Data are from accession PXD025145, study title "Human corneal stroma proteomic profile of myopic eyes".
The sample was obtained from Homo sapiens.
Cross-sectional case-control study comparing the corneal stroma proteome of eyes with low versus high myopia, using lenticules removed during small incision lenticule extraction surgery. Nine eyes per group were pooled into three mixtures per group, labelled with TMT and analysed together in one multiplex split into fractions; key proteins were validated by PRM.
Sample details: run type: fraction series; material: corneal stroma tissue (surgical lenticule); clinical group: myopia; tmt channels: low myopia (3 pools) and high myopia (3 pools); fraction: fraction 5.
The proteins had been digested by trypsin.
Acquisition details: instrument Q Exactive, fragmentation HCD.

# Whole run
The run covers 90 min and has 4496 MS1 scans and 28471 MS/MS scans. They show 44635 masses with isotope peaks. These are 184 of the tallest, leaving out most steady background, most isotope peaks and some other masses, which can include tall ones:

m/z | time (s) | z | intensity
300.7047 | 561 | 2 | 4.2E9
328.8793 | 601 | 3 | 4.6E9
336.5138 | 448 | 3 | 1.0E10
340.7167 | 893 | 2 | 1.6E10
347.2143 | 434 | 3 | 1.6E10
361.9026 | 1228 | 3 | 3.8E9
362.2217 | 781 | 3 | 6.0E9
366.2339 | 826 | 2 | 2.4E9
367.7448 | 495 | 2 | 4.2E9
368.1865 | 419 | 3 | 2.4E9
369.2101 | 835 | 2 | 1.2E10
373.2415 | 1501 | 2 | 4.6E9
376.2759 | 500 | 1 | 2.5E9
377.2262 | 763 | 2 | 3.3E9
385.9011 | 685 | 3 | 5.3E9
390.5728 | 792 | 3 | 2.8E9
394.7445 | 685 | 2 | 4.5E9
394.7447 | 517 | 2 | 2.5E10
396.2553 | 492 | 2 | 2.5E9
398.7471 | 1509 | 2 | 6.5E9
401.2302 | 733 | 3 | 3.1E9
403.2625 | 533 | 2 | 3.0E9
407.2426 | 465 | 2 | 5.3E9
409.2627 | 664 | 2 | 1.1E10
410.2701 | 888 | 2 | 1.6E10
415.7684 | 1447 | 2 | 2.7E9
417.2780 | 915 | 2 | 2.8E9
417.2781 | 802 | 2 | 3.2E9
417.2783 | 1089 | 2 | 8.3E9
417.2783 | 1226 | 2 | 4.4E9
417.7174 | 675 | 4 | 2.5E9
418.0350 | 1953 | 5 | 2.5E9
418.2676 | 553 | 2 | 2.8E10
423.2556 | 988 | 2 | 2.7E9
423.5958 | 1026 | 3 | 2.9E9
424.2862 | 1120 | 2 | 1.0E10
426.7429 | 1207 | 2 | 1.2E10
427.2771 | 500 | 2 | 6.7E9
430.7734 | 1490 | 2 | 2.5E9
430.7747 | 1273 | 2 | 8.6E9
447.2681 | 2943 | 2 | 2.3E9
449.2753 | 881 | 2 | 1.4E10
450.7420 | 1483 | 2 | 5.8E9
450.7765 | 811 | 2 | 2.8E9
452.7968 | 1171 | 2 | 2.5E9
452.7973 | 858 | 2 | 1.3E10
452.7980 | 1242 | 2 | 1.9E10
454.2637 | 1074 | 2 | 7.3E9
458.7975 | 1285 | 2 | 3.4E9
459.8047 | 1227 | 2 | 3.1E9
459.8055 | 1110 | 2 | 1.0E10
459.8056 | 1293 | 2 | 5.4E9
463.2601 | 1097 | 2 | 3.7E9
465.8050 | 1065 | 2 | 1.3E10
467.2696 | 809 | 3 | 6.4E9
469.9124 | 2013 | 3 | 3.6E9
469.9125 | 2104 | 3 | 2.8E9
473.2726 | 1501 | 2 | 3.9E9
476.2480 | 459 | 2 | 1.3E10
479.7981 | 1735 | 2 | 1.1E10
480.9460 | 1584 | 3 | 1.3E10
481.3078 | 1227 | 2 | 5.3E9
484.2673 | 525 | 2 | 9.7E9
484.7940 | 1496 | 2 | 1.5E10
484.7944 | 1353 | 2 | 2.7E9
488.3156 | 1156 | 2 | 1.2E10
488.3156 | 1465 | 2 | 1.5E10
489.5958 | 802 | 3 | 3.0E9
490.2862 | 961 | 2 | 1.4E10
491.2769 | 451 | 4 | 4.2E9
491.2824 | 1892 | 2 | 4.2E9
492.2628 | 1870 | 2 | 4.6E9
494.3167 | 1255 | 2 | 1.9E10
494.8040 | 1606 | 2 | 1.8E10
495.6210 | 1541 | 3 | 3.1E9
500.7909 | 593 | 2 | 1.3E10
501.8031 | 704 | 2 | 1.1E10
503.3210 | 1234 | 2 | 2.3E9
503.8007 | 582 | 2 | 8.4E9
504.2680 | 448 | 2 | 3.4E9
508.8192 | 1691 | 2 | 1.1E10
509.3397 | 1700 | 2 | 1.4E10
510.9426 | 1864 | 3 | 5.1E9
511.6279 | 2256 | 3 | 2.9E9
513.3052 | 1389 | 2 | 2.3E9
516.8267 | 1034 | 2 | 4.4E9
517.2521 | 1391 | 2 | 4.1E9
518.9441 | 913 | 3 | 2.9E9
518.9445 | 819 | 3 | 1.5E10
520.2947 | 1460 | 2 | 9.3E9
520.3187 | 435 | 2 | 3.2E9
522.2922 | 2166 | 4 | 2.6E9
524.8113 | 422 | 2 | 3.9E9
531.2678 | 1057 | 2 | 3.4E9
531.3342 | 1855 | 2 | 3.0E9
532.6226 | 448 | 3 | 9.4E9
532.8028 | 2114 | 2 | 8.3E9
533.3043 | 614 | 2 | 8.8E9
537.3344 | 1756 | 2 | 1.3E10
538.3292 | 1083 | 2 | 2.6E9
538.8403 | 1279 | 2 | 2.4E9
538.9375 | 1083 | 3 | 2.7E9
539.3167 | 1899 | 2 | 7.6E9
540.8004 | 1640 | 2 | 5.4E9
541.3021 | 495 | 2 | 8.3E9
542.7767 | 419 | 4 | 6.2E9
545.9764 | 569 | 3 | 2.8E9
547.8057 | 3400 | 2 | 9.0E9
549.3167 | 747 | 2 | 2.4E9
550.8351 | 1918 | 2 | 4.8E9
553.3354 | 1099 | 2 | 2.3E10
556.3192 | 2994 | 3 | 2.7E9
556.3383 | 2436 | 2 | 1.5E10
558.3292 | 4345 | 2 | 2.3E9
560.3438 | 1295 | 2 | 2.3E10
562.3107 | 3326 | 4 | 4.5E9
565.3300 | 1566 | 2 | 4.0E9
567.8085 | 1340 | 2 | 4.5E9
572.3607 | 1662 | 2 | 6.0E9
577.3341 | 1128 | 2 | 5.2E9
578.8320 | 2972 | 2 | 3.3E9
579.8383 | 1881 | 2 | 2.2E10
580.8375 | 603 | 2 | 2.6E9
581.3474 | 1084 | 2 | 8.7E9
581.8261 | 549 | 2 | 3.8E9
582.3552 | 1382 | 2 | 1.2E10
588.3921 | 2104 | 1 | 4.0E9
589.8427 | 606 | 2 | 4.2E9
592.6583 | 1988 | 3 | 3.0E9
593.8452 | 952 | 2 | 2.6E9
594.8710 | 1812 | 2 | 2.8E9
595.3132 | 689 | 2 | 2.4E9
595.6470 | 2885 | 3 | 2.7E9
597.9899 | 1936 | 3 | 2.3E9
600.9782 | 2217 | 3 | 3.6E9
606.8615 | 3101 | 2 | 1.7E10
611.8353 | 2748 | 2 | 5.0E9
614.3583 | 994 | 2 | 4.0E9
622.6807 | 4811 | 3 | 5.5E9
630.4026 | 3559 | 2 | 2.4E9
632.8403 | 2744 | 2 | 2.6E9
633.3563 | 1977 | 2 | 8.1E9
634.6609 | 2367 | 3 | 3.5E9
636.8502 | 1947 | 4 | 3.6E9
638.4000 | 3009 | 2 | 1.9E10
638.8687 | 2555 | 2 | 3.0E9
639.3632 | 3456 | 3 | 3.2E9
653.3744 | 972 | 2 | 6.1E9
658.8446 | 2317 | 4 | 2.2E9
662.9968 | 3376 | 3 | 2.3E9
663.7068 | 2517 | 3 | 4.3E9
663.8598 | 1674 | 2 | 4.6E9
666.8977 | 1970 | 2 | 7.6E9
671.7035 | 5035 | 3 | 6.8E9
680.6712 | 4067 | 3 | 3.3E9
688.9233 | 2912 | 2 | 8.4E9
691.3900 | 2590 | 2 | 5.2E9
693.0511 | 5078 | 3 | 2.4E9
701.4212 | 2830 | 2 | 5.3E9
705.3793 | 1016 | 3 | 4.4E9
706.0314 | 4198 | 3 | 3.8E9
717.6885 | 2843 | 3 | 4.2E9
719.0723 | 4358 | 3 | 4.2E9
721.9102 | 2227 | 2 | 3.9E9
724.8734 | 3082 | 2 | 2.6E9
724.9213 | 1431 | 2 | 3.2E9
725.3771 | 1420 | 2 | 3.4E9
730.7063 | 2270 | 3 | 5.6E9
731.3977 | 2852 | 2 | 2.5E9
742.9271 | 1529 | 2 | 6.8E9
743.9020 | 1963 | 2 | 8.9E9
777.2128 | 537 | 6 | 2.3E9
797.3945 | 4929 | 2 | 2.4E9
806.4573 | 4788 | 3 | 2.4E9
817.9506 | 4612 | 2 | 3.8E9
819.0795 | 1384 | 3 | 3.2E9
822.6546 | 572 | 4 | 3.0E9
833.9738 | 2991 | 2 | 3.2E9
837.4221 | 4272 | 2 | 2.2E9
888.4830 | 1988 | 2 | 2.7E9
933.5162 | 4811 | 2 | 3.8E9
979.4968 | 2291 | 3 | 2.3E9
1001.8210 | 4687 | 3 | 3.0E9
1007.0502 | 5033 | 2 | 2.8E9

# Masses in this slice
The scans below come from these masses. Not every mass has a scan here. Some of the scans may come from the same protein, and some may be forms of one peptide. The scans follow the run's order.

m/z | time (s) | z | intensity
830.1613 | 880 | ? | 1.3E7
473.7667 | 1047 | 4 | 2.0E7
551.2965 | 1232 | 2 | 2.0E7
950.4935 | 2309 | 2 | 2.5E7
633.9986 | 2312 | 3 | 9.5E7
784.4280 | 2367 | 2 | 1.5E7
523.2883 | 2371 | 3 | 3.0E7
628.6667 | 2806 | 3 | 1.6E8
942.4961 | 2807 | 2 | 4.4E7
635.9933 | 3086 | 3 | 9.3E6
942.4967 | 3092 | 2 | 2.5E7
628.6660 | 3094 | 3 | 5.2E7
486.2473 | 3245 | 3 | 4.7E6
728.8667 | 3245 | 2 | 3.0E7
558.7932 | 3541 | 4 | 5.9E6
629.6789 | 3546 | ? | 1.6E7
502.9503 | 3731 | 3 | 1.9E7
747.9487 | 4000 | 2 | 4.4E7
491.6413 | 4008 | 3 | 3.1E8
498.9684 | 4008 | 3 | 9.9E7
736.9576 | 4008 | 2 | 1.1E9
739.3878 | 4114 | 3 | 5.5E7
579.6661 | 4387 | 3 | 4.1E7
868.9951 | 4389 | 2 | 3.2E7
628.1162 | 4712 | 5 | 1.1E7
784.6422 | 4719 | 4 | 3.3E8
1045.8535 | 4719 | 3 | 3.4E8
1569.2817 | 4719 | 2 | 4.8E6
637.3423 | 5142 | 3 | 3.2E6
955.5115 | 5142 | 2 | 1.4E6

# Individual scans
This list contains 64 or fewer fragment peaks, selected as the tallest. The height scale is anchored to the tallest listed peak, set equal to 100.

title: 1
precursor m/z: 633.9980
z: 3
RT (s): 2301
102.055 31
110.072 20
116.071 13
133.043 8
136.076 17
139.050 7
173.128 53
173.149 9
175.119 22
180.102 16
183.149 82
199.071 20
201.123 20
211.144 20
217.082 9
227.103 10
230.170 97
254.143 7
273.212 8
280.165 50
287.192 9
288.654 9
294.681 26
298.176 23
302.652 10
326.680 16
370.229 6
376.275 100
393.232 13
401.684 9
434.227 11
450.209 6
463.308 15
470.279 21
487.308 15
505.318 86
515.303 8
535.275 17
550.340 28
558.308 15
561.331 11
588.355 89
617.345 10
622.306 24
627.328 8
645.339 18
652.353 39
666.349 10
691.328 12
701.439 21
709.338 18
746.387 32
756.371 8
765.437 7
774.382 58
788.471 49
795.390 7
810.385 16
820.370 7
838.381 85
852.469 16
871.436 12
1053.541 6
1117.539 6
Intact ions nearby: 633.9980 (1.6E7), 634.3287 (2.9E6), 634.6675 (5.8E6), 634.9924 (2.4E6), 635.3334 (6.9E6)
Matched peaks: 376.28 is y1; 230.17 is tag ion; 588.36 is y3-CH4SO; 505.32 is y2; 838.38 is b6; 774.38 is b6-CH4SO; 280.17 is int. PIS-H2O; 788.47 is y5-CH4SO; 652.35 is y3; 102.06 is imm(E); 294.68 is y3-CH4SO²⁺; 622.31 is b4; 298.18 is int. PIS; 701.44 is y4-CH4SO; 645.34 is b5-CH4SO; 709.34 is b5; 535.28 is b3; 810.39 is a6; 852.47 is y5; 326.68 is y3²⁺; 487.31 is y2-H2O; 558.31 is b4-CH4SO; 691.33 is b5-H2O; 871.44 is b7-CH4SO; 434.23 is b2; 287.19 is b1; 820.37 is b6-H2O; 765.44 is y4; 1117.54 is b9-H2O; 370.23 is b2-CH4SO
What it could be: {"(tmt)-GM(ox)TSSEPISIM(ox)EK(tmt)": "99%"}
From: Collagen alpha-1(XII) chain (COL12A1, Q99715)

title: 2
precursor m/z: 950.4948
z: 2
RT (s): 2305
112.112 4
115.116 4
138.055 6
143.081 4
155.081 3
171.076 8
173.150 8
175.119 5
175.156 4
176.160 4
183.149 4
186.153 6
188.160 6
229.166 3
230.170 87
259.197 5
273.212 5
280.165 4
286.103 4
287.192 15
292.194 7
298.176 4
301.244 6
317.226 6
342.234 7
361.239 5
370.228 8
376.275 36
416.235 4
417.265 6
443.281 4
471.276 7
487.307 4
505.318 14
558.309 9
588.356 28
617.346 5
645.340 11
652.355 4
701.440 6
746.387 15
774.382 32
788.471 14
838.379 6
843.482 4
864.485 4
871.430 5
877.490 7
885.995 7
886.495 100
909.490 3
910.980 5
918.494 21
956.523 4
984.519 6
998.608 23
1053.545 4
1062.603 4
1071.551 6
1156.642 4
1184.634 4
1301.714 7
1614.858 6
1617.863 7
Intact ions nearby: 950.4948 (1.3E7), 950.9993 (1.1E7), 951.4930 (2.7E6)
Same neutral mass as scan 1, in a different charge state and at about the same time. Shared peaks include scan 1's b1, b6, y1, y2 and y3.
Matched peaks: 230.17 is tag ion; 376.28 is y1; 774.38 is b6-CH4SO; 588.36 is y3-CH4SO; 998.61 is y7-CH4SO; 918.49 is precursor-CH4SO²⁺; 287.19 is b1; 788.47 is y5-CH4SO; 505.32 is y2; 645.34 is b5-CH4SO; 558.31 is b4-CH4SO; 370.23 is b2-CH4SO; 1301.71 is y10-CH4SO; 471.28 is b3-CH4SO; 984.52 is b8-CH4SO; 701.44 is y4-CH4SO; 1071.55 is b9-CH4SO; 838.38 is b6; 259.20 is a1; 871.43 is b7-CH4SO; 487.31 is y2-H2O; 1062.60 is y7; 1184.63 is b10-CH4SO; 652.36 is y3
What it could be: {"(tmt)-GM(ox)TSSEPISIM(ox)EK(tmt)": "90%"}
From: Collagen alpha-1(XII) chain (COL12A1, Q99715)

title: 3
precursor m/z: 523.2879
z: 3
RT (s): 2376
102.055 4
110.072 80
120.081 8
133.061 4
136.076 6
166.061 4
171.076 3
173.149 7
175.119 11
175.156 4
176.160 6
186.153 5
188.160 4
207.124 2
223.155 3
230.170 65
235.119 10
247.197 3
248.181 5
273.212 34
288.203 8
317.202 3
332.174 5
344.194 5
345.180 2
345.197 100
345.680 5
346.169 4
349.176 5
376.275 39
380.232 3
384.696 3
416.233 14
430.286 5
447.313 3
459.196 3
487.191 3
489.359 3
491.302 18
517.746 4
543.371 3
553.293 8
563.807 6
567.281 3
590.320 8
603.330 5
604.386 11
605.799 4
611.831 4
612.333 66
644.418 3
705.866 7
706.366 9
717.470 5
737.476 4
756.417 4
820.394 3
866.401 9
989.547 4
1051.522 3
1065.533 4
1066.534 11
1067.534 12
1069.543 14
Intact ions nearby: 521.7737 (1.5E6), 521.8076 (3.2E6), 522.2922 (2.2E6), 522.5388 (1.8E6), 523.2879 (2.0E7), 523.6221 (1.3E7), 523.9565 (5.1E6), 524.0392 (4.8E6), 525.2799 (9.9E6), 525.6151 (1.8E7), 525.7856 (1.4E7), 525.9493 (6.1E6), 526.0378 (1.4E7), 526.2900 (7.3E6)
Matched peaks: 345.20 is b1; 110.07 is imm(H); 612.33 is y8²⁺; 230.17 is tag ion; 376.28 is y1; 235.12 is int. PH; 120.08 is imm(F); 563.81 is y7²⁺; 603.33 is y8-H2O²⁺; 989.55 is y6; 737.48 is y4; 489.36 is y2; 487.19 is int. PHTE(na); 317.20 is a1; 207.12 is int. PH-CO
What it could be: {"(tmt)-DPHTEFTLK(tmt) and a sodium ion in place of a proton (+21.982 Da), position not fixed by the fragments": "90%"}
From: Collagen alpha-1(XII) chain (COL12A1, Q99715)

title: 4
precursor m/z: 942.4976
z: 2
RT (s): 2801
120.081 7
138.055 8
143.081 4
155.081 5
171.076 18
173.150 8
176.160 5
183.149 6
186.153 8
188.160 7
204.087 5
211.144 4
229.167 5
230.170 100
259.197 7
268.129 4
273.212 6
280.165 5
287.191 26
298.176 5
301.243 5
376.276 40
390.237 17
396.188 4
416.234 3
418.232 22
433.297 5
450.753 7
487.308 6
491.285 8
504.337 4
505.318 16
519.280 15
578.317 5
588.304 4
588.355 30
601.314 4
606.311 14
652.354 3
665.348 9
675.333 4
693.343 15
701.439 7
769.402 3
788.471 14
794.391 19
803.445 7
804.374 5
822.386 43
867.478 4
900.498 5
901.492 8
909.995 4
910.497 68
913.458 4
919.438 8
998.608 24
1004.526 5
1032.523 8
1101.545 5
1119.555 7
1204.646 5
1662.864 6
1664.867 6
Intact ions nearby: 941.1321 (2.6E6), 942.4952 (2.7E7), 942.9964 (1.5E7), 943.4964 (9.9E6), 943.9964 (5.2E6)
Against scan 1, the neutral mass is about 15.99 Da lighter. Recurring here: that scan's b1, y1, y2 and y3. Shifted by that mass: that scan's b2 to 418.23, b3 to 519.28, b4 to 606.31, b5 to 693.34, b6 to 822.39.
Matched peaks: 230.17 is tag ion; 910.50 is precursor-CH4SO²⁺; 822.39 is b6; 376.28 is y1; 588.36 is y3-CH4SO; 287.19 is b1; 998.61 is y7-CH4SO; 418.23 is b2; 794.39 is a6; 390.24 is a2; 505.32 is y2; 693.34 is b5; 519.28 is b3; 606.31 is b4; 788.47 is y5-CH4SO; 665.35 is a5; 1032.52 is b8; 491.29 is a3; 919.44 is b7; 701.44 is y4-CH4SO; 1119.56 is b9; 259.20 is a1; 487.31 is y2-H2O; 578.32 is a4; 280.17 is int. PIS-H2O; 804.37 is b6-H2O; 1101.55 is b9-H2O; 298.18 is int. PIS; 1004.53 is a8; 588.30 is b4-H2O; 675.33 is b5-H2O; 652.35 is y3
What it could be: {"(tmt)-GMTSSEPISIM(ox)EK(tmt)": "99%"}
From: Collagen alpha-1(XII) chain (COL12A1, Q99715)

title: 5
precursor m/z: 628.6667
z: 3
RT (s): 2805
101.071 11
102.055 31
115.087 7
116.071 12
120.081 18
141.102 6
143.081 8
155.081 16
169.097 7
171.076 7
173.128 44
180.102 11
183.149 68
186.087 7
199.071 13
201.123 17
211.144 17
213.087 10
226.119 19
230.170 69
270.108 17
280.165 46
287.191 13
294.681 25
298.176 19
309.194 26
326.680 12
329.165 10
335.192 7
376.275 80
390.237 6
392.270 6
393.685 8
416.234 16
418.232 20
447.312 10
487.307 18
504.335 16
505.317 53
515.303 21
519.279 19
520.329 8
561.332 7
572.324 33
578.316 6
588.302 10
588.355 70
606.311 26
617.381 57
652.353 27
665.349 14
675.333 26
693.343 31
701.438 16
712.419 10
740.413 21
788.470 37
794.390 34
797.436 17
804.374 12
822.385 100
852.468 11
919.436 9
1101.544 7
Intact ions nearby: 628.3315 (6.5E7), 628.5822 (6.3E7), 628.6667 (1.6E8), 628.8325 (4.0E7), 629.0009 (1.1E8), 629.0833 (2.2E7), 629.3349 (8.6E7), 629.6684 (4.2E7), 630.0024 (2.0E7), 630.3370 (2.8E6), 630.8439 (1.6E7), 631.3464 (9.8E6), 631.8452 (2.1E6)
Same neutral mass as scan 4, in a different charge state and at about the same time. Recurring here: that scan's b3, b4, b5, b6, b7, y1, y2 and y3.
Matched peaks: 822.39 is b6; 376.28 is y1; 588.36 is y3-CH4SO; 230.17 is tag ion; 505.32 is y2; 280.17 is int. PIS-H2O; 788.47 is y5-CH4SO; 794.39 is a6; 693.34 is b5; 102.06 is imm(E); 652.35 is y3; 606.31 is b4; 675.33 is b5-H2O; 294.68 is y3-CH4SO²⁺; 418.23 is b2; 298.18 is int. PIS; 519.28 is b3; 487.31 is y2-H2O; 701.44 is y4-CH4SO; 665.35 is a5; 287.19 is b1; 804.37 is b6-H2O; 326.68 is y3²⁺; 852.47 is y5; 588.30 is b4-H2O; 919.44 is b7; 1101.54 is b9-H2O; 390.24 is a2; 578.32 is a4
What it could be: {"(tmt)-GMTSSEPISIM(ox)EK(tmt)": "99%"}
From: Collagen alpha-1(XII) chain (COL12A1, Q99715)

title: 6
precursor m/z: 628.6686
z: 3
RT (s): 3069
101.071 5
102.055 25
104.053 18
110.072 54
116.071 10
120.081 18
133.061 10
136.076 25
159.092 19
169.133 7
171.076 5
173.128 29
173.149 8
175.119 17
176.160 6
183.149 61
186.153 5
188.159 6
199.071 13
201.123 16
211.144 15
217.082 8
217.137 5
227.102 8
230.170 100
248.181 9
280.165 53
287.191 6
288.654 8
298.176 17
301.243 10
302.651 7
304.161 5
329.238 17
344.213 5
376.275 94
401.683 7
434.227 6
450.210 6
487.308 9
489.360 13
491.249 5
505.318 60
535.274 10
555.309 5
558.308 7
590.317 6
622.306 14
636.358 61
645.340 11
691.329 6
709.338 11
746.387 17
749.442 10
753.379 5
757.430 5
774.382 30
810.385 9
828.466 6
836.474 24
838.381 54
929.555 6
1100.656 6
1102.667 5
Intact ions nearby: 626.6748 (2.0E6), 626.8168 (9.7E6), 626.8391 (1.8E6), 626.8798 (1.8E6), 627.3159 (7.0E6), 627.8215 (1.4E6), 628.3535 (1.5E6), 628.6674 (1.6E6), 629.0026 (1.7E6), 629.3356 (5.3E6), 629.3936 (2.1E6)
The same neutral mass as scan 4, in a different charge state, but 4 min later. A modification may sit on another residue here, which would move the fragments between the two sites. Recurring here: scan 4's b1, y1 and y2.
Matched peaks: 230.17 is tag ion; 376.28 is y1; 636.36 is y3; 505.32 is y2; 838.38 is b6; 280.17 is int. PIS-H2O; 774.38 is b6-CH4SO; 102.06 is imm(E); 836.47 is y5; 104.05 is imm(M); 298.18 is int. PIS; 622.31 is b4; 709.34 is b5; 645.34 is b5-CH4SO; 749.44 is y4; 535.27 is b3; 810.39 is a6; 487.31 is y2-H2O; 558.31 is b4-CH4SO; 691.33 is b5-H2O; 287.19 is b1; 434.23 is b2
What it could be: {"(tmt)-GM(ox)TSSEPISIMEK(tmt)": "99%"}
From: Collagen alpha-1(XII) chain (COL12A1, Q99715)

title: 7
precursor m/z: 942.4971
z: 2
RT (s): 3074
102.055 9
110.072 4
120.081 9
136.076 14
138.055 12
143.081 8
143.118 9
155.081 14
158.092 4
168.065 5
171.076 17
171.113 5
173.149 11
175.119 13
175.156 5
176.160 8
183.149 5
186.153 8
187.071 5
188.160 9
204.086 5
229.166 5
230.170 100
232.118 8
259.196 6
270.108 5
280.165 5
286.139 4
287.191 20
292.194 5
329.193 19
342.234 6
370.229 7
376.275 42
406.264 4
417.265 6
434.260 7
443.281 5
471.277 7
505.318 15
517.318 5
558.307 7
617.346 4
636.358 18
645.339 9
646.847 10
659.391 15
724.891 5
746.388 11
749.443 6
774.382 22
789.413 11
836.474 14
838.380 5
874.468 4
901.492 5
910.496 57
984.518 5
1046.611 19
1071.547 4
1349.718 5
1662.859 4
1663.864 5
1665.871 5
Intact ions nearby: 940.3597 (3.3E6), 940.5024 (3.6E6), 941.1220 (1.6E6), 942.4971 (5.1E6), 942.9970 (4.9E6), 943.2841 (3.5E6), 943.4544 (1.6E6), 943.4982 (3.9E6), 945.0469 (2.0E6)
The same precursor as scan 4, but 5 min later. A modification may sit on another residue here, which would move the fragments between the two sites. Recurring here: scan 4's b1, y1 and y2.
Matched peaks: 230.17 is tag ion; 910.50 is precursor-CH4SO²⁺; 376.28 is y1; 774.38 is b6-CH4SO; 287.19 is b1; 1046.61 is y7; 636.36 is y3; 505.32 is y2; 836.47 is y5; 102.06 is imm(E); 645.34 is b5-CH4SO; 370.23 is b2-CH4SO; 558.31 is b4-CH4SO; 471.28 is b3-CH4SO; 259.20 is a1; 749.44 is y4; 984.52 is b8-CH4SO; 1349.72 is y10; 838.38 is b6; 1071.55 is b9-CH4SO
What it could be: {"(tmt)-GM(ox)TSSEPISIMEK(tmt)": "99%"}
From: Collagen alpha-1(XII) chain (COL12A1, Q99715)

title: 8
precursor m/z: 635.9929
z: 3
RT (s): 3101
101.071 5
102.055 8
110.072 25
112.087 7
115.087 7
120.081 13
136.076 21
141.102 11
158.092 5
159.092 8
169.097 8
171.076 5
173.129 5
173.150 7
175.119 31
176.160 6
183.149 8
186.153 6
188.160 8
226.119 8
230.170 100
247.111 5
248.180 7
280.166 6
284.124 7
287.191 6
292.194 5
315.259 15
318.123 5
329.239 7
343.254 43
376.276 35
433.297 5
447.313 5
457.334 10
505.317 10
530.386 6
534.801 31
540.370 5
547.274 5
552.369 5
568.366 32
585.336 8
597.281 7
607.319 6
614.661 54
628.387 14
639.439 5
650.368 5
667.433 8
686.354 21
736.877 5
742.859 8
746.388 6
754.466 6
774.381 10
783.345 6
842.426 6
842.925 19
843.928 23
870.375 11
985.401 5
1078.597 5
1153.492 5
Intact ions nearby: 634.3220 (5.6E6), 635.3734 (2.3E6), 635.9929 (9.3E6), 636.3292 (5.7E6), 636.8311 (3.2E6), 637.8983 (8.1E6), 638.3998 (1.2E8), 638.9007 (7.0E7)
Matched peaks: nothing assigned
What it could be: unknown

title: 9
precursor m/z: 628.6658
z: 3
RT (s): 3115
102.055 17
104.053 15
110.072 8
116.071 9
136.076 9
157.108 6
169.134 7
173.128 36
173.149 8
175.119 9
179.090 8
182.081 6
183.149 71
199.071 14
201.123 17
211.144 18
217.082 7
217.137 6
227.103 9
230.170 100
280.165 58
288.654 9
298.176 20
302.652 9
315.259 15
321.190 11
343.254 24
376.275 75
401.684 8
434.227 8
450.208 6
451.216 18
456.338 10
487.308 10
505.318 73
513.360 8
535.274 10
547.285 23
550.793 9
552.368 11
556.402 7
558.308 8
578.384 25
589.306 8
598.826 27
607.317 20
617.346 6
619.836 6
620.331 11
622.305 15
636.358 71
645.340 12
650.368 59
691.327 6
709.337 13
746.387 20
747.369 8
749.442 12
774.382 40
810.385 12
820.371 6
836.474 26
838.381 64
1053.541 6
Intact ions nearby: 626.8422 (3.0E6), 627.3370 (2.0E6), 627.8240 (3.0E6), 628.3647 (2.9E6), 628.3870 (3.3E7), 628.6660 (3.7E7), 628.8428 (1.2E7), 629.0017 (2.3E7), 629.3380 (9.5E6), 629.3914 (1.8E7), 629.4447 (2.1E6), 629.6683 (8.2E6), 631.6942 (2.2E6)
Same neutral mass as scan 7, at another charge. The peaks in common include scan 7's b6, y1, y2, y3, y4 and y5.
Matched peaks: 230.17 is tag ion; 376.28 is y1; 505.32 is y2; 636.36 is y3; 838.38 is b6; 280.17 is int. PIS-H2O; 774.38 is b6-CH4SO; 836.47 is y5; 298.18 is int. PIS; 102.06 is imm(E); 104.05 is imm(M); 622.31 is b4; 709.34 is b5; 749.44 is y4; 645.34 is b5-CH4SO; 810.39 is a6; 535.27 is b3; 487.31 is y2-H2O; 558.31 is b4-CH4SO; 434.23 is b2; 691.33 is b5-H2O; 820.37 is b6-H2O
What it could be: {"(tmt)-GM(ox)TSSEPISIMEK(tmt)": "99%"}
From: Collagen alpha-1(XII) chain (COL12A1, Q99715)

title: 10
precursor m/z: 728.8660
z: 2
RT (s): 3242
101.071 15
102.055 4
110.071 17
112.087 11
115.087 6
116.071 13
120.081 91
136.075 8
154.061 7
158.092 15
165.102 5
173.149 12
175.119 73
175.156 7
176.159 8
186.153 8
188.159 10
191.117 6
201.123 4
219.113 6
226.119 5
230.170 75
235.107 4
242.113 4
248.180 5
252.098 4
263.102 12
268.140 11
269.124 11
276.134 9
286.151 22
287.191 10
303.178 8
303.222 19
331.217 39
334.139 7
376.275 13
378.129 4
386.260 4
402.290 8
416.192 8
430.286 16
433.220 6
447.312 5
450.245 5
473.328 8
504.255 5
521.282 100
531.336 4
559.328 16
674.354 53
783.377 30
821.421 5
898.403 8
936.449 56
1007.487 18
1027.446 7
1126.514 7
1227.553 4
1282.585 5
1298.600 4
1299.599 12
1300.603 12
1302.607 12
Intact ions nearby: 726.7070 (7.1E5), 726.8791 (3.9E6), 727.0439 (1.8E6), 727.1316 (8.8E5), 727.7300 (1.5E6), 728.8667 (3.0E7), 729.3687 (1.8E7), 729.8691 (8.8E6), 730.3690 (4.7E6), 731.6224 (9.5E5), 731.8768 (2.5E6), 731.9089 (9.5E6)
Matched peaks: 521.28 is y4; 120.08 is imm(F); 230.17 is tag ion; 175.12 is y1; 936.45 is b6; 674.35 is b4; 331.22 is b1; 783.38 is y6; 286.15 is y2-NH3; 303.22 is a1; 1007.49 is b7; 559.33 is b3; 430.29 is b2; 158.09 is y1-NH3; 101.07 is imm(Q); 263.10 is int. DF; 112.09 is imm(R-NH3); 276.13 is int. FQ; 402.29 is a2; 303.18 is y2; 898.40 is y7; 1126.51 is y9; 334.14 is int. FDA; 1027.45 is y8; 191.12 is int. AF-CO; 433.22 is y3-NH3; 219.11 is int. AF; 821.42 is b5; 450.25 is y3; 504.26 is y4-NH3; 102.06 is imm(E); 378.13 is int. DFD; 235.11 is int. DF-CO; 531.34 is a3
What it could be: {"(tmt)-TVEDFDAFQR": "99%"}
From: Collagen alpha-1(XII) chain (COL12A1, Q99715)

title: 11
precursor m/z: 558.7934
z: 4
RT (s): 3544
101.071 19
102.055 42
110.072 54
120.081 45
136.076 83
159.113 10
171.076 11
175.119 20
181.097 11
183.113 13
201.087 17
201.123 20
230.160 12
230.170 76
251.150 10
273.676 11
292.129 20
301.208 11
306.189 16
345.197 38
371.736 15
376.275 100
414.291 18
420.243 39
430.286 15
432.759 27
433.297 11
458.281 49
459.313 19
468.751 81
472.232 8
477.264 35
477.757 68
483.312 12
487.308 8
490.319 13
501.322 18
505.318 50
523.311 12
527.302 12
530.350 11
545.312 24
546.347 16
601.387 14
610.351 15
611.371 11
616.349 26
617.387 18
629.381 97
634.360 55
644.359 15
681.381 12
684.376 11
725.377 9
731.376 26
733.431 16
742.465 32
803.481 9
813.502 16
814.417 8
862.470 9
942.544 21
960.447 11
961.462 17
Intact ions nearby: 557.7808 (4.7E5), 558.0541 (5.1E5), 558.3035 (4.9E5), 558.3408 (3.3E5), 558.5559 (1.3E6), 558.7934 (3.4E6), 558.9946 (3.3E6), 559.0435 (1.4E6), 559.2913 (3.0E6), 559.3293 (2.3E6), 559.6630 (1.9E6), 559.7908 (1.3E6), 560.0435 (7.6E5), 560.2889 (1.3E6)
Matched peaks: 376.28 is y1; 136.08 is imm(Y); 230.17 is tag ion; 458.28 is b2; 102.06 is imm(E); 345.20 is b1; 731.38 is b5; 616.35 is b4; 545.31 is b3; 101.07 is imm(Q); 459.31 is y2-CH4SO; 961.46 is b7; 430.29 is a2; 523.31 is y2; 527.30 is b3-H2O; 681.38 is y4; 530.35 is y3-CH4SO; 803.48 is y6-CH4SO; 814.42 is b6-H2O
What it could be: {"(tmt)-DLSADTEYQISVSAM(ox)K(tmt)": "99%"}
From: Collagen alpha-1(XII) chain (COL12A1, Q99715)

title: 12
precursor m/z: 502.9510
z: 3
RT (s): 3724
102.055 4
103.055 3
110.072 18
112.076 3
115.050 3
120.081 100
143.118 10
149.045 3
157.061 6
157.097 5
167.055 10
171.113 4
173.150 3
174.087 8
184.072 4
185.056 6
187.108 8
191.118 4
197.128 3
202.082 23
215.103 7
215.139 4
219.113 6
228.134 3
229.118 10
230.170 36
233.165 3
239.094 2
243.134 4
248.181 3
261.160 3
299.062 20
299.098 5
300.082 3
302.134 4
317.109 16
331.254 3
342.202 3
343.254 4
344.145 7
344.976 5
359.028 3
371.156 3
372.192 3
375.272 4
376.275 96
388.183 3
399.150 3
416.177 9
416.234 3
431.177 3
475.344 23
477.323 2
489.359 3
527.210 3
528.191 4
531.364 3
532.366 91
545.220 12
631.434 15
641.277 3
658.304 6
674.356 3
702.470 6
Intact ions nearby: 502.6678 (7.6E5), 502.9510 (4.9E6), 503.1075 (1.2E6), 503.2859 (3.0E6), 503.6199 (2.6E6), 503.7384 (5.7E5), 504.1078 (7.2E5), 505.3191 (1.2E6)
Matched peaks: 120.08 is imm(F); 376.28 is y1; 532.37 is y3; 230.17 is tag ion; 475.34 is y2; 202.08 is b2; 317.11 is b3; 631.43 is y4; 545.22 is b5; 229.12 is int. VE; 143.12 is int. AV-CO; 416.18 is b4; 174.09 is a2; 187.11 is int. DV-CO; 344.15 is int. DVE; 215.10 is int. DV; 658.30 is b6; 219.11 is int. FA; 185.06 is b2-NH3; 702.47 is y5; 157.10 is int. VG; 299.10 is b3-H2O; 191.12 is int. FA-CO; 215.14 is int. EI-CO; 171.11 is int. AV; 302.13 is int. SDV; 243.13 is int. EI; 102.06 is imm(E); 184.07 is b2-H2O; 528.19 is b5-NH3; 527.21 is b5-H2O; 431.18 is int. SDVE; 300.08 is b3-NH3; 261.16 is int. IF; 641.28 is b6-NH3; 388.18 is a4; 228.13 is int. AVG; 342.20 is int. VEI; 399.15 is b4-NH3; 233.17 is int. IF-CO
What it could be: {"NSDVEIFAVGVK(tmt)": "99%"}
From: Collagen alpha-1(XII) chain (COL12A1, Q99715)

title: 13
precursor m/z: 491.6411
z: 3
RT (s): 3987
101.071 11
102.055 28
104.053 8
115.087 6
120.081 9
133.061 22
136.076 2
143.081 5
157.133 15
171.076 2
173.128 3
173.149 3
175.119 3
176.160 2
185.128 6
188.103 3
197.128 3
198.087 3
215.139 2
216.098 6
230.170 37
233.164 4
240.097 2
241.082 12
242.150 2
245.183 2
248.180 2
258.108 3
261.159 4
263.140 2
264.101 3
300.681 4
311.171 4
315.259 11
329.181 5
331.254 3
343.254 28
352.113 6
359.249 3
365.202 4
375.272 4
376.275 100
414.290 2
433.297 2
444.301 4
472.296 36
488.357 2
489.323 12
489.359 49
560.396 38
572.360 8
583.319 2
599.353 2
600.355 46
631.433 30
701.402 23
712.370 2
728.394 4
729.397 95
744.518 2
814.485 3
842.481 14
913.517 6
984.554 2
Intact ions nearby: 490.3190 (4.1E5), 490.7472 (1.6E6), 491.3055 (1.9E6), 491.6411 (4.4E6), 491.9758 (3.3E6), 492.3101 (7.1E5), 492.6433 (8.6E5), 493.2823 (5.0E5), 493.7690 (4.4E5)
Matched peaks: 376.28 is y1; 729.40 is b4; 489.36 is y2; 600.36 is b3; 560.40 is y3; 230.17 is tag ion; 472.30 is b2; 631.43 is y4; 343.25 is b1; 102.06 is imm(E); 701.40 is a4; 157.13 is int. LA-CO; 842.48 is b5; 315.26 is a1; 101.07 is imm(Q); 572.36 is a3; 115.09 is int. AA-CO; 913.52 is b6; 185.13 is int. LA; 143.08 is int. AA; 444.30 is a2; 814.49 is a5; 258.11 is int. EQ; 359.25 is y1-NH3; 240.10 is int. EQ-H2O; 712.37 is b4-NH3; 245.18 is y2²⁺; 984.55 is b7; 744.52 is y5
What it could be: {"(tmt)-IEQELAAIK(tmt)": "99%"}
From: Collagen alpha-1(XII) chain (COL12A1, Q99715)

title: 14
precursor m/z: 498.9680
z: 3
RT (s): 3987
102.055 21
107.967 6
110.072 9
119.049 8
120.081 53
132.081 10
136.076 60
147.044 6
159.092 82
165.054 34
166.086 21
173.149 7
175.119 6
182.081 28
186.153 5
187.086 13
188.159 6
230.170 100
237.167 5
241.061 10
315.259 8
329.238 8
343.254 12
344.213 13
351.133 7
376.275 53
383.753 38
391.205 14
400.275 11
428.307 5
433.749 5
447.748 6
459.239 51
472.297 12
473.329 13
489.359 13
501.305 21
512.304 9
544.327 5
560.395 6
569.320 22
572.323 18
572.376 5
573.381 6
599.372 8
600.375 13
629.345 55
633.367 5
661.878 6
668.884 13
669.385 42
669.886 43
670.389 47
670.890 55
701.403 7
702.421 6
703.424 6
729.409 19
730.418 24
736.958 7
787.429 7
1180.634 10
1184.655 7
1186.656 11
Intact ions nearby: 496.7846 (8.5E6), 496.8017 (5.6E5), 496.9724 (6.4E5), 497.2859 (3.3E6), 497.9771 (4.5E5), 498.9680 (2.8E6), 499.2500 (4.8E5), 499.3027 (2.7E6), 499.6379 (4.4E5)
Matched peaks: nothing assigned
What it could be: unassigned

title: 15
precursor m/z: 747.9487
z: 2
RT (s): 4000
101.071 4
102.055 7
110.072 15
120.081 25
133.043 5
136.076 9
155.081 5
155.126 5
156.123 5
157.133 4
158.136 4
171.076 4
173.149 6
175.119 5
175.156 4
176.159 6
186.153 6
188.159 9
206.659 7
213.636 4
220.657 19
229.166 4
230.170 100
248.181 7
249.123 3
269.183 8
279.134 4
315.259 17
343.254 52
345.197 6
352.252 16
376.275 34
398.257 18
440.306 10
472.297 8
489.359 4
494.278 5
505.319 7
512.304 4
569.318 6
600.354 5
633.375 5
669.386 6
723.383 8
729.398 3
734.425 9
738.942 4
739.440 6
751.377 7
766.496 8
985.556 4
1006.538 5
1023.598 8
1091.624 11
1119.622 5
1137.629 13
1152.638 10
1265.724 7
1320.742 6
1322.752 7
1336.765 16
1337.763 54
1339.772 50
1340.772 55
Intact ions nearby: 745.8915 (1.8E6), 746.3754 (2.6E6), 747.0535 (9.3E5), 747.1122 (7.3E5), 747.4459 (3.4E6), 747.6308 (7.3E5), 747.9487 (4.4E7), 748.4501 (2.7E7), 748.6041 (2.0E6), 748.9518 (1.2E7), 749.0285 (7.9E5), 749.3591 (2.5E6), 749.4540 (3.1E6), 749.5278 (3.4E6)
Compared with scan 13, the neutral mass is about 21.98 Da heavier. Recurring here: that scan's b1, b2, b3, y1 and y2. Shifted by that mass: that scan's b4 to 751.38, b7 to 1006.54.
Matched peaks: 230.17 is tag ion; 343.25 is b1; 376.28 is y1; 315.26 is a1; 1091.62 is a8; 1152.64 is y8; 723.38 is a4; 472.30 is b2; 1023.60 is y7; 102.06 is imm(E); 751.38 is b4; 739.44 is precursor-NH3²⁺; 1119.62 is b8; 1006.54 is b7; 600.35 is b3; 738.94 is precursor-H2O²⁺; 101.07 is imm(Q); 489.36 is y2; 512.30 is y7²⁺
What it could be: {"(tmt)-IEQELAAIK(tmt) + a sodium ion in place of a proton (+21.982 Da) (site open)": "90%"}
From: Collagen alpha-1(XII) chain (COL12A1, Q99715)

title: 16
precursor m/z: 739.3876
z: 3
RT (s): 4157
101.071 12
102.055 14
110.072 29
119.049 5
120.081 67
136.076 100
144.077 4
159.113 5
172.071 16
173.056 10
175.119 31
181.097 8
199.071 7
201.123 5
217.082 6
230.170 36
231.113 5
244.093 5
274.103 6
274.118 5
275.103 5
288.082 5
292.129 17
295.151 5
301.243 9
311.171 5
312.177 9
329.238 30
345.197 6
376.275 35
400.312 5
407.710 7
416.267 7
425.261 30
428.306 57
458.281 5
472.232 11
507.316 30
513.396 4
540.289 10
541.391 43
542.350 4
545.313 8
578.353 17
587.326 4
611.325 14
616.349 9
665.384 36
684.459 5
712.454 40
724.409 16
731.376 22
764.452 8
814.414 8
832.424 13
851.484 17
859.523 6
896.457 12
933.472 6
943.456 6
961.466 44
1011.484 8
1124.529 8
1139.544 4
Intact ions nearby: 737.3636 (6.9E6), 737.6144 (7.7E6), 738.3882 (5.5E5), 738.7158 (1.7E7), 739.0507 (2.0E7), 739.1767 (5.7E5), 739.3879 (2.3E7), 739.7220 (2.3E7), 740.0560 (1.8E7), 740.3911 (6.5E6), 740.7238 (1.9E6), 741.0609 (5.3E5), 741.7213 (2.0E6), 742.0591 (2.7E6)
Compared with scan 11, this peptide measures about 16.00 Da lighter. Shared peaks include that scan's b1, b2, b3, b4, b5, b7 and y1. Moved by the same mass: that scan's y2 to 507.32, y4 to 665.38.
Matched peaks: 136.08 is imm(Y); 961.47 is b7; 230.17 is tag ion; 665.38 is y4; 376.28 is y1; 507.32 is y2; 731.38 is b5; 578.35 is y3; 851.48 is y6; 102.06 is imm(E); 832.42 is b6; 101.07 is imm(Q); 616.35 is b4; 764.45 is y5; 545.31 is b3; 1124.53 is b8; 814.41 is b6-H2O; 274.10 is int. SAD; 345.20 is b1; 933.47 is a7; 943.46 is b7-H2O; 458.28 is b2
What it could be: {"(tmt)-DLSADTEYQISVSAMK(tmt)": "99%"}
From: Collagen alpha-1(XII) chain (COL12A1, Q99715)

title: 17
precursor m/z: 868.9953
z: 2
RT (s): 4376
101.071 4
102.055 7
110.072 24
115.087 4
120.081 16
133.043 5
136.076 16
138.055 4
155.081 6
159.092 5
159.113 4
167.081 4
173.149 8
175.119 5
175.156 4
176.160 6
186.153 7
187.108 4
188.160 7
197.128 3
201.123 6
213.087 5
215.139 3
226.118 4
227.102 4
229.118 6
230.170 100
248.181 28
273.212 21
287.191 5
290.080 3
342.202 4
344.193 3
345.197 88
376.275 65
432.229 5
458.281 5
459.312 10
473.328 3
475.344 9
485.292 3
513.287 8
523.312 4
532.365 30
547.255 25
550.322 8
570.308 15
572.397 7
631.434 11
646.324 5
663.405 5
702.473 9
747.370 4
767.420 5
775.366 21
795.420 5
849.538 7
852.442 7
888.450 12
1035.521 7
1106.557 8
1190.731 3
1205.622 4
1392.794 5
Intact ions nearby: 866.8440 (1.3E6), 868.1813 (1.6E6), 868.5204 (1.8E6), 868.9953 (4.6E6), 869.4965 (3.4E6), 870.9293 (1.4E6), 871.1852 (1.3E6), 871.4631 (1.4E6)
Against scan 12, the neutral mass is about 230.14 Da heavier. Shared peaks include that scan's y1, y2, y3, y4 and y5. Moved by the same mass: scan 12's b2 to 432.23, b3 to 547.26, b4 to 646.32, b5 to 775.37, b6 to 888.45.
Matched peaks: 230.17 is tag ion; 345.20 is b1; 376.28 is y1; 532.37 is y3; 547.26 is b3; 775.37 is b5; 120.08 is imm(F); 888.45 is b6; 631.43 is y4; 475.34 is y2; 702.47 is y5; 1106.56 is b8; 1035.52 is b7; 849.54 is y6; 102.06 is imm(E); 201.12 is int. VE-CO; 229.12 is int. VE; 1392.79 is y11; 646.32 is b4; 432.23 is b2; 1205.62 is b9; 747.37 is a5; 342.20 is int. VEI; 1190.73 is y9
What it could be: {"(tmt)-N(deam)SDVEIFAVGVK(tmt)": "99%"}
From: Collagen alpha-1(XII) chain (COL12A1, Q99715)

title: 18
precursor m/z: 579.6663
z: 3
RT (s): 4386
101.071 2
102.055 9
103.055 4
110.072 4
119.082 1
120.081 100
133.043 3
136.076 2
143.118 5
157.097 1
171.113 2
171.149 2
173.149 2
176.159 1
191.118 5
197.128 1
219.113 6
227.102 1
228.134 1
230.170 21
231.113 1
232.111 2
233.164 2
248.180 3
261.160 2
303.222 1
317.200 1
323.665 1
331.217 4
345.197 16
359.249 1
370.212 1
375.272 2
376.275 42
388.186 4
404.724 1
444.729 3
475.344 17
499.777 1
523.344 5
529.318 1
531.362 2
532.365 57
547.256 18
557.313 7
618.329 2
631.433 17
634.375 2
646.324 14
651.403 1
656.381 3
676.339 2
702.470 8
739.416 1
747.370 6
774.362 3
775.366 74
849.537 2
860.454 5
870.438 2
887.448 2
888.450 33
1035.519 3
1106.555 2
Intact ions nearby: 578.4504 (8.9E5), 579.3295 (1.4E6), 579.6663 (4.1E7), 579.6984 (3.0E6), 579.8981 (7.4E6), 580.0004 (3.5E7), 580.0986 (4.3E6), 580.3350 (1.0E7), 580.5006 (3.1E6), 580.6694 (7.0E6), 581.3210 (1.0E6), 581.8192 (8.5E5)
The same neutral mass as scan 17, in a different charge state and at about the same time. Shared peaks include scan 17's b7, b8, y1, y2, y3, y4, y5 and y6.
Matched peaks: 120.08 is imm(F); 775.37 is b5; 532.37 is y3; 376.28 is y1; 888.45 is b6; 230.17 is tag ion; 547.26 is b3; 475.34 is y2; 631.43 is y4; 345.20 is b1; 646.32 is b4; 102.06 is imm(E); 702.47 is y5; 747.37 is a5; 219.11 is int. FA; 191.12 is int. FA-CO; 143.12 is int. AV-CO; 860.45 is a6; 1035.52 is b7; 233.16 is int. IF-CO; 261.16 is int. IF; 171.11 is int. AV; 849.54 is y6; 1106.56 is b8; 870.44 is b6-H2O; 618.33 is a4; 228.13 is int. AVG; 359.25 is y1-NH3; 157.10 is int. VG; 317.20 is a1
What it could be: {"(tmt)-N(deam)SDVEIFAVGVK(tmt)": "99%"}
From: Collagen alpha-1(XII) chain (COL12A1, Q99715)

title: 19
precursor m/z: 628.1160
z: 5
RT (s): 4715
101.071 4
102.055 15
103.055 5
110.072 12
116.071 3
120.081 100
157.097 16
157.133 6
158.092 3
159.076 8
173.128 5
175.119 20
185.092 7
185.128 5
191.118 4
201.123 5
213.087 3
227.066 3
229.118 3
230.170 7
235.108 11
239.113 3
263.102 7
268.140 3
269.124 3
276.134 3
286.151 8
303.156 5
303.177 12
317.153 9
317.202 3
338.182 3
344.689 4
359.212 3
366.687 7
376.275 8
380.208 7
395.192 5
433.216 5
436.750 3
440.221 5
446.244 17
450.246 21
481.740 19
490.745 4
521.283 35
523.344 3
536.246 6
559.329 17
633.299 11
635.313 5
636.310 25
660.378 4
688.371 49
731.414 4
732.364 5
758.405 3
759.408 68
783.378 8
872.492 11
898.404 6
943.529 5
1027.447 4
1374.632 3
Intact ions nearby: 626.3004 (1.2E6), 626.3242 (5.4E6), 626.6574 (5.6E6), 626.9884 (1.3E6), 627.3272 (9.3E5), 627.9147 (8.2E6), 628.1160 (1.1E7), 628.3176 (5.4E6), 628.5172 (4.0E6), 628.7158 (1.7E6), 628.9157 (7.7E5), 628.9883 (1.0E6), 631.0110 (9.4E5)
Matched peaks: 120.08 is imm(F); 759.41 is b5; 688.37 is b4; 521.28 is y4; 636.31 is y5; 450.25 is y3; 175.12 is y1; 559.33 is b3; 446.24 is b2; 157.10 is int. SP-CO; 102.06 is imm(E); 303.18 is y2; 110.07 is imm(H); 633.30 is int. PPAETH; 235.11 is int. DF-CO; 872.49 is b6; 286.15 is y2-NH3; 783.38 is y6; 159.08 is int. AS; 230.17 is tag ion; 185.09 is int. SP; 263.10 is int. DF; 157.13 is int. AI-CO; 536.25 is int. PAETH; 898.40 is y7; 173.13 is int. TV-CO; 185.13 is int. AI; 201.12 is int. TV; 635.31 is int. PAETHV; 433.22 is y3-NH3; 395.19 is int. PPAE; 943.53 is b7; 1027.45 is y8; 660.38 is a4; 731.41 is a5; 101.07 is imm(Q); 276.13 is int. FQ; 158.09 is y1-NH3; 338.18 is int. THV; 239.11 is int. TH; 1374.63 is y11; 229.12 is int. VE; 317.20 is b1
What it could be: {"(tmt)-SELEAIASPPAETHVFTVEDFDAFQR via the M+1 peak": "99%"}
From: Collagen alpha-1(XII) chain (COL12A1, Q99715)

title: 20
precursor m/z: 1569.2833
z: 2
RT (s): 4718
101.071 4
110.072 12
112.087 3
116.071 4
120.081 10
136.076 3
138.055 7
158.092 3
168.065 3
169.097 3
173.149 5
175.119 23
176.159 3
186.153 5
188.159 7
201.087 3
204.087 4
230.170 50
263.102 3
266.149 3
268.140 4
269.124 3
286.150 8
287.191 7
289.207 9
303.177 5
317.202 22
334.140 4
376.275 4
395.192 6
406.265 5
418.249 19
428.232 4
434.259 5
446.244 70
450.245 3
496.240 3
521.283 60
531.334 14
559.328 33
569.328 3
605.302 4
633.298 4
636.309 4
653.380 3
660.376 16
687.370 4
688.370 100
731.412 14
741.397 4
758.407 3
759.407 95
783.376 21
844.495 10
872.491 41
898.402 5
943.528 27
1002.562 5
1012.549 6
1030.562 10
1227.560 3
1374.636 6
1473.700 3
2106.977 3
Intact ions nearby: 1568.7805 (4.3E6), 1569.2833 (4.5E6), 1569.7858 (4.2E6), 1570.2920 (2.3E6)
Matched peaks: 688.37 is b4; 759.41 is b5; 446.24 is b2; 521.28 is y4; 230.17 is tag ion; 872.49 is b6; 559.33 is b3; 943.53 is b7; 175.12 is y1; 317.20 is b1; 783.38 is y6; 418.25 is a2; 660.38 is a4; 531.33 is a3; 731.41 is a5; 110.07 is imm(H); 1030.56 is b8; 844.50 is a6; 120.08 is imm(F); 289.21 is a1; 286.15 is y2-NH3; 1012.55 is b8-H2O; 395.19 is int. PPAE; 1374.64 is y11; 1002.56 is a8; 303.18 is y2; 898.40 is y7; 334.14 is int. FDA; 428.23 is b2-H2O; 636.31 is y5; 101.07 is imm(Q); 741.40 is b5-H2O; 633.30 is int. PPAETH; 263.10 is int. DF; 496.24 is int. PPAET; 169.10 is int. PA; 450.25 is y3; 1473.70 is y12; 112.09 is imm(R-NH3); 158.09 is y1-NH3; 201.09 is int. EA; 266.15 is int. PPA; 1227.56 is y10
What it could be: {"(tmt)-SELEAIASPPAETHVFTVEDFDAFQR via the M+2 peak": "99%"}
From: Collagen alpha-1(XII) chain (COL12A1, Q99715)

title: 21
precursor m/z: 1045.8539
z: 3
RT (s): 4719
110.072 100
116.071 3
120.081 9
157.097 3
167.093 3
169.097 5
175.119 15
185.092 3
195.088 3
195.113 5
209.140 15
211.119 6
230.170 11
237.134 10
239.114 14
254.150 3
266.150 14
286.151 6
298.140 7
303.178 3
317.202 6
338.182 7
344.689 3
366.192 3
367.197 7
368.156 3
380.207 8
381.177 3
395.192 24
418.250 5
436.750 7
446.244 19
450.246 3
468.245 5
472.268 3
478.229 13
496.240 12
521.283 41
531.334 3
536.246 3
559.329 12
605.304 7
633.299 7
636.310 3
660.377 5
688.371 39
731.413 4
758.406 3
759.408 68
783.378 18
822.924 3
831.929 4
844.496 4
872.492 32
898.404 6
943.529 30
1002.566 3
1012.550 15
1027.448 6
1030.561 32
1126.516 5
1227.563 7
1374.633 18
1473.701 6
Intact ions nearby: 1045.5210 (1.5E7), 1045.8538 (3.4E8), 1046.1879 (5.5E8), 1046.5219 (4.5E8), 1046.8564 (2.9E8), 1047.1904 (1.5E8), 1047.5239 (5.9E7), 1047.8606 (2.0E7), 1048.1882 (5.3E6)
Compared with scan 10, the neutral mass is about 1678.82 Da heavier. Shared peaks include that scan's y1, y2, y3, y4, y6, y7, y8 and y9.
Matched peaks: 110.07 is imm(H); 759.41 is b5; 521.28 is y4; 688.37 is b4; 872.49 is b6; 1030.56 is b8; 943.53 is b7; 395.19 is int. PPAE; 446.24 is b2; 783.38 is y6; 1374.63 is y11; 175.12 is y1; 1012.55 is b8-H2O; 209.14 is int. HV-CO; 239.11 is int. TH; 266.15 is int. PPA; 496.24 is int. PPAET; 559.33 is b3; 230.17 is tag ion; 237.13 is int. HV; 120.08 is imm(F); 1227.56 is y10; 338.18 is int. THV; 298.14 is int. PAE; 633.30 is int. PPAETH; 286.15 is y2-NH3; 317.20 is b1; 898.40 is y7; 1473.70 is y12; 211.12 is int. TH-CO; 1027.45 is y8; 660.38 is a4; 195.11 is int. PP; 169.10 is int. PA; 1126.52 is y9; 418.25 is a2; 844.50 is a6; 731.41 is a5; 831.93 is b14²⁺; 1002.57 is a8; 303.18 is y2; 636.31 is y5; 157.10 is int. SP-CO; 536.25 is int. PAETH; 531.33 is a3; 368.16 is int. ETH; 185.09 is int. SP; 450.25 is y3; 822.92 is b14-H2O²⁺
What it could be: {"(tmt)-SELEAIASPPAETHVFTVEDFDAFQR": "99%"}
From: Collagen alpha-1(XII) chain (COL12A1, Q99715)

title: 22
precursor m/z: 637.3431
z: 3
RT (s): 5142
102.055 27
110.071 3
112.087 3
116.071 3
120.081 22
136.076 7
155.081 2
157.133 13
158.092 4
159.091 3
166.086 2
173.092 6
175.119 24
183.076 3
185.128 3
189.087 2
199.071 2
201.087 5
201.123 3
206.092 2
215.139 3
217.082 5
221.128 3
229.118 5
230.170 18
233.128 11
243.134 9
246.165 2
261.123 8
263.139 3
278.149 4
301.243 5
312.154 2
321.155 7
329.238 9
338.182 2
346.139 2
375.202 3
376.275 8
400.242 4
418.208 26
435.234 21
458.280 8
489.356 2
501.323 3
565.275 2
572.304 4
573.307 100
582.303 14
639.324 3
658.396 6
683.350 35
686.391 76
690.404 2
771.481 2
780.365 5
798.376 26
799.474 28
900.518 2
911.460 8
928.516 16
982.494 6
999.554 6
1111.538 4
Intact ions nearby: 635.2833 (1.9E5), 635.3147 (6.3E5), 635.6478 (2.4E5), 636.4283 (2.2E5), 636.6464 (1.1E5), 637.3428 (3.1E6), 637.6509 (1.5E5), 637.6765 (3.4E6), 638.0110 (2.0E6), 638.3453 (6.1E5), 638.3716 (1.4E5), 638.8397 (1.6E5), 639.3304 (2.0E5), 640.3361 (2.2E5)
Matched peaks: 573.31 is b3; 686.39 is b4; 683.35 is y5; 799.47 is b5; 102.06 is imm(E); 418.21 is y3-NH3; 798.38 is y6; 175.12 is y1; 120.08 is imm(F); 435.23 is y3; 230.17 is tag ion; 928.52 is b6; 582.30 is y4; 157.13 is int. AI-CO; 233.13 is int. PY-CO; 243.13 is int. IE; 329.24 is b1; 261.12 is int. PY; 458.28 is b2; 911.46 is y7; 321.16 is y2-NH3; 136.08 is imm(Y); 999.55 is b7; 982.49 is y8; 658.40 is a4; 173.09 is int. EA-CO; 201.09 is int. EA; 780.37 is y6-H2O; 229.12 is int. DI; 301.24 is a1; 217.08 is int. N(deam)T; 158.09 is y1-NH3; 1111.54 is y9; 185.13 is int. AI; 183.08 is int. EA-H2O; 215.14 is int. IE-CO; 201.12 is int. DI-CO; 112.09 is imm(R-NH3); 565.28 is y4-NH3; 900.52 is a6; 338.18 is y2; 199.07 is int. N(deam)T-H2O; 189.09 is int. N(deam)T-CO; 771.48 is a5
What it could be: {"(tmt)-VEDIIEAIN(deam)TFPYR": "99%"}
From: Collagen alpha-1(XII) chain (COL12A1, Q99715)

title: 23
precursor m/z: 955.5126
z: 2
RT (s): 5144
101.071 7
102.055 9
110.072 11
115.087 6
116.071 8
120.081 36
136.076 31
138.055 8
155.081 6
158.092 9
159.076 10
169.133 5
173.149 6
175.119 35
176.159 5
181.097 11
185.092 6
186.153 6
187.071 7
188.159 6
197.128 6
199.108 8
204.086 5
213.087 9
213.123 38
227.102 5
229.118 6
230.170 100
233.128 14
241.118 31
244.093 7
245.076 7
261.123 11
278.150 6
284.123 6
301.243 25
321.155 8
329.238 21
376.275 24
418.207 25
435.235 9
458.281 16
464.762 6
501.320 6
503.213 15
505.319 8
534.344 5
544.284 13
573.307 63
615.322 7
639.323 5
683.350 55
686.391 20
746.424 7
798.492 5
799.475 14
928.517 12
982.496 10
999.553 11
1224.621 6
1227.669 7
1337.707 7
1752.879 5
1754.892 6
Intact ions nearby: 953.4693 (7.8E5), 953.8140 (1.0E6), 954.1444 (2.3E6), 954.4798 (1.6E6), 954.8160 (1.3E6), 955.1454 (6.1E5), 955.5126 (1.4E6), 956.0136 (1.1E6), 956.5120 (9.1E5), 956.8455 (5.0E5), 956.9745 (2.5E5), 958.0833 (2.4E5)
The same neutral mass as scan 22, at another charge and at about the same time. The peaks in common include scan 22's b4, b5, b6, b7, y1, y3, y5 and y8.
Matched peaks: 230.17 is tag ion; 573.31 is b3; 683.35 is y5; 120.08 is imm(F); 175.12 is y1; 136.08 is imm(Y); 418.21 is y3-NH3; 301.24 is a1; 329.24 is b1; 686.39 is b4; 458.28 is b2; 799.48 is b5; 233.13 is int. PY-CO; 928.52 is b6; 261.12 is int. PY; 999.55 is b7; 982.50 is y8; 435.24 is y3; 102.06 is imm(E); 158.09 is y1-NH3; 321.16 is y2-NH3; 1337.71 is y11; 1227.67 is b9; 245.08 is int. ED; 1224.62 is y10; 229.12 is int. DI
What it could be: {"(tmt)-VEDIIEAIN(deam)TFPYR": "99%"}
From: Collagen alpha-1(XII) chain (COL12A1, Q99715)

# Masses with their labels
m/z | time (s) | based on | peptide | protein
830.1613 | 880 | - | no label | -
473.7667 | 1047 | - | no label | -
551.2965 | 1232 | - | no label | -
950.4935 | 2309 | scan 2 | (tmt)-GM(ox)TSSEPISIM(ox)EK(tmt) | COL12A1
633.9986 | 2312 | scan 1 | (tmt)-GM(ox)TSSEPISIM(ox)EK(tmt) | COL12A1
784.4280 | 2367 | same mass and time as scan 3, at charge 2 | (tmt)-DPHTEFTLK(tmt) and a sodium ion in place of a proton (+21.982 Da), position not fixed by the fragments | COL12A1
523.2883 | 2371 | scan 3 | (tmt)-DPHTEFTLK(tmt) with a sodium ion in place of a proton (+21.982 Da) (unlocalised) | COL12A1
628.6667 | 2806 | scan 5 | (tmt)-GMTSSEPISIM(ox)EK(tmt) | COL12A1
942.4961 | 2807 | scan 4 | (tmt)-GMTSSEPISIM(ox)EK(tmt) | COL12A1
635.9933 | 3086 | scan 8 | no label | -
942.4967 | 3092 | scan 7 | (tmt)-GM(ox)TSSEPISIMEK(tmt) | COL12A1
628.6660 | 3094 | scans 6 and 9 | (tmt)-GM(ox)TSSEPISIMEK(tmt) | COL12A1
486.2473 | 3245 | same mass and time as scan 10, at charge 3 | (tmt)-TVEDFDAFQR | COL12A1
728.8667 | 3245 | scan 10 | (tmt)-TVEDFDAFQR | COL12A1
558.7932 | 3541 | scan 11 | (tmt)-DLSADTEYQISVSAM(ox)K(tmt) | COL12A1
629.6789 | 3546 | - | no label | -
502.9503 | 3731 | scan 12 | NSDVEIFAVGVK(tmt) | COL12A1
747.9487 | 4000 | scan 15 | (tmt)-IEQELAAIK(tmt) and a sodium ion in place of a proton (+21.982 Da), position not fixed by the fragments | COL12A1
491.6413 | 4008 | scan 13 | (tmt)-IEQELAAIK(tmt) | COL12A1
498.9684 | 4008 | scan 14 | no label | -
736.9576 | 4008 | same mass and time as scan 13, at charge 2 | (tmt)-IEQELAAIK(tmt) | COL12A1
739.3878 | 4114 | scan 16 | (tmt)-DLSADTEYQISVSAMK(tmt) | COL12A1
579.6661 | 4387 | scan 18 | (tmt)-N(deam)SDVEIFAVGVK(tmt) | COL12A1
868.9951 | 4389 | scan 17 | (tmt)-N(deam)SDVEIFAVGVK(tmt) | COL12A1
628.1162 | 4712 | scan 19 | (tmt)-SELEAIASPPAETHVFTVEDFDAFQR via the M+1 peak | COL12A1
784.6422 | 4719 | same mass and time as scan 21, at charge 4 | (tmt)-SELEAIASPPAETHVFTVEDFDAFQR | COL12A1
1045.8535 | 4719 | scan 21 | (tmt)-SELEAIASPPAETHVFTVEDFDAFQR | COL12A1
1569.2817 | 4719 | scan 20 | (tmt)-SELEAIASPPAETHVFTVEDFDAFQR via the M+2 peak | COL12A1
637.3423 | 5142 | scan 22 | (tmt)-VEDIIEAIN(deam)TFPYR | COL12A1
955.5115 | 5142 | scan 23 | (tmt)-VEDIIEAIN(deam)TFPYR | COL12A1

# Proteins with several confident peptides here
- Scans 1, 2, 3, 4, 5, 6, 7, 9, 10, 11, 12, 13, 15, 16, 17, 18, 19, 20, 21, 22 and 23: 8 peptides of Collagen alpha-1(XII) chain (COL12A1, Q99715). These scans cover residues 393-421, 487-495, 500-513, 566-577, 582-607 and 620-628 of its 3063 residues.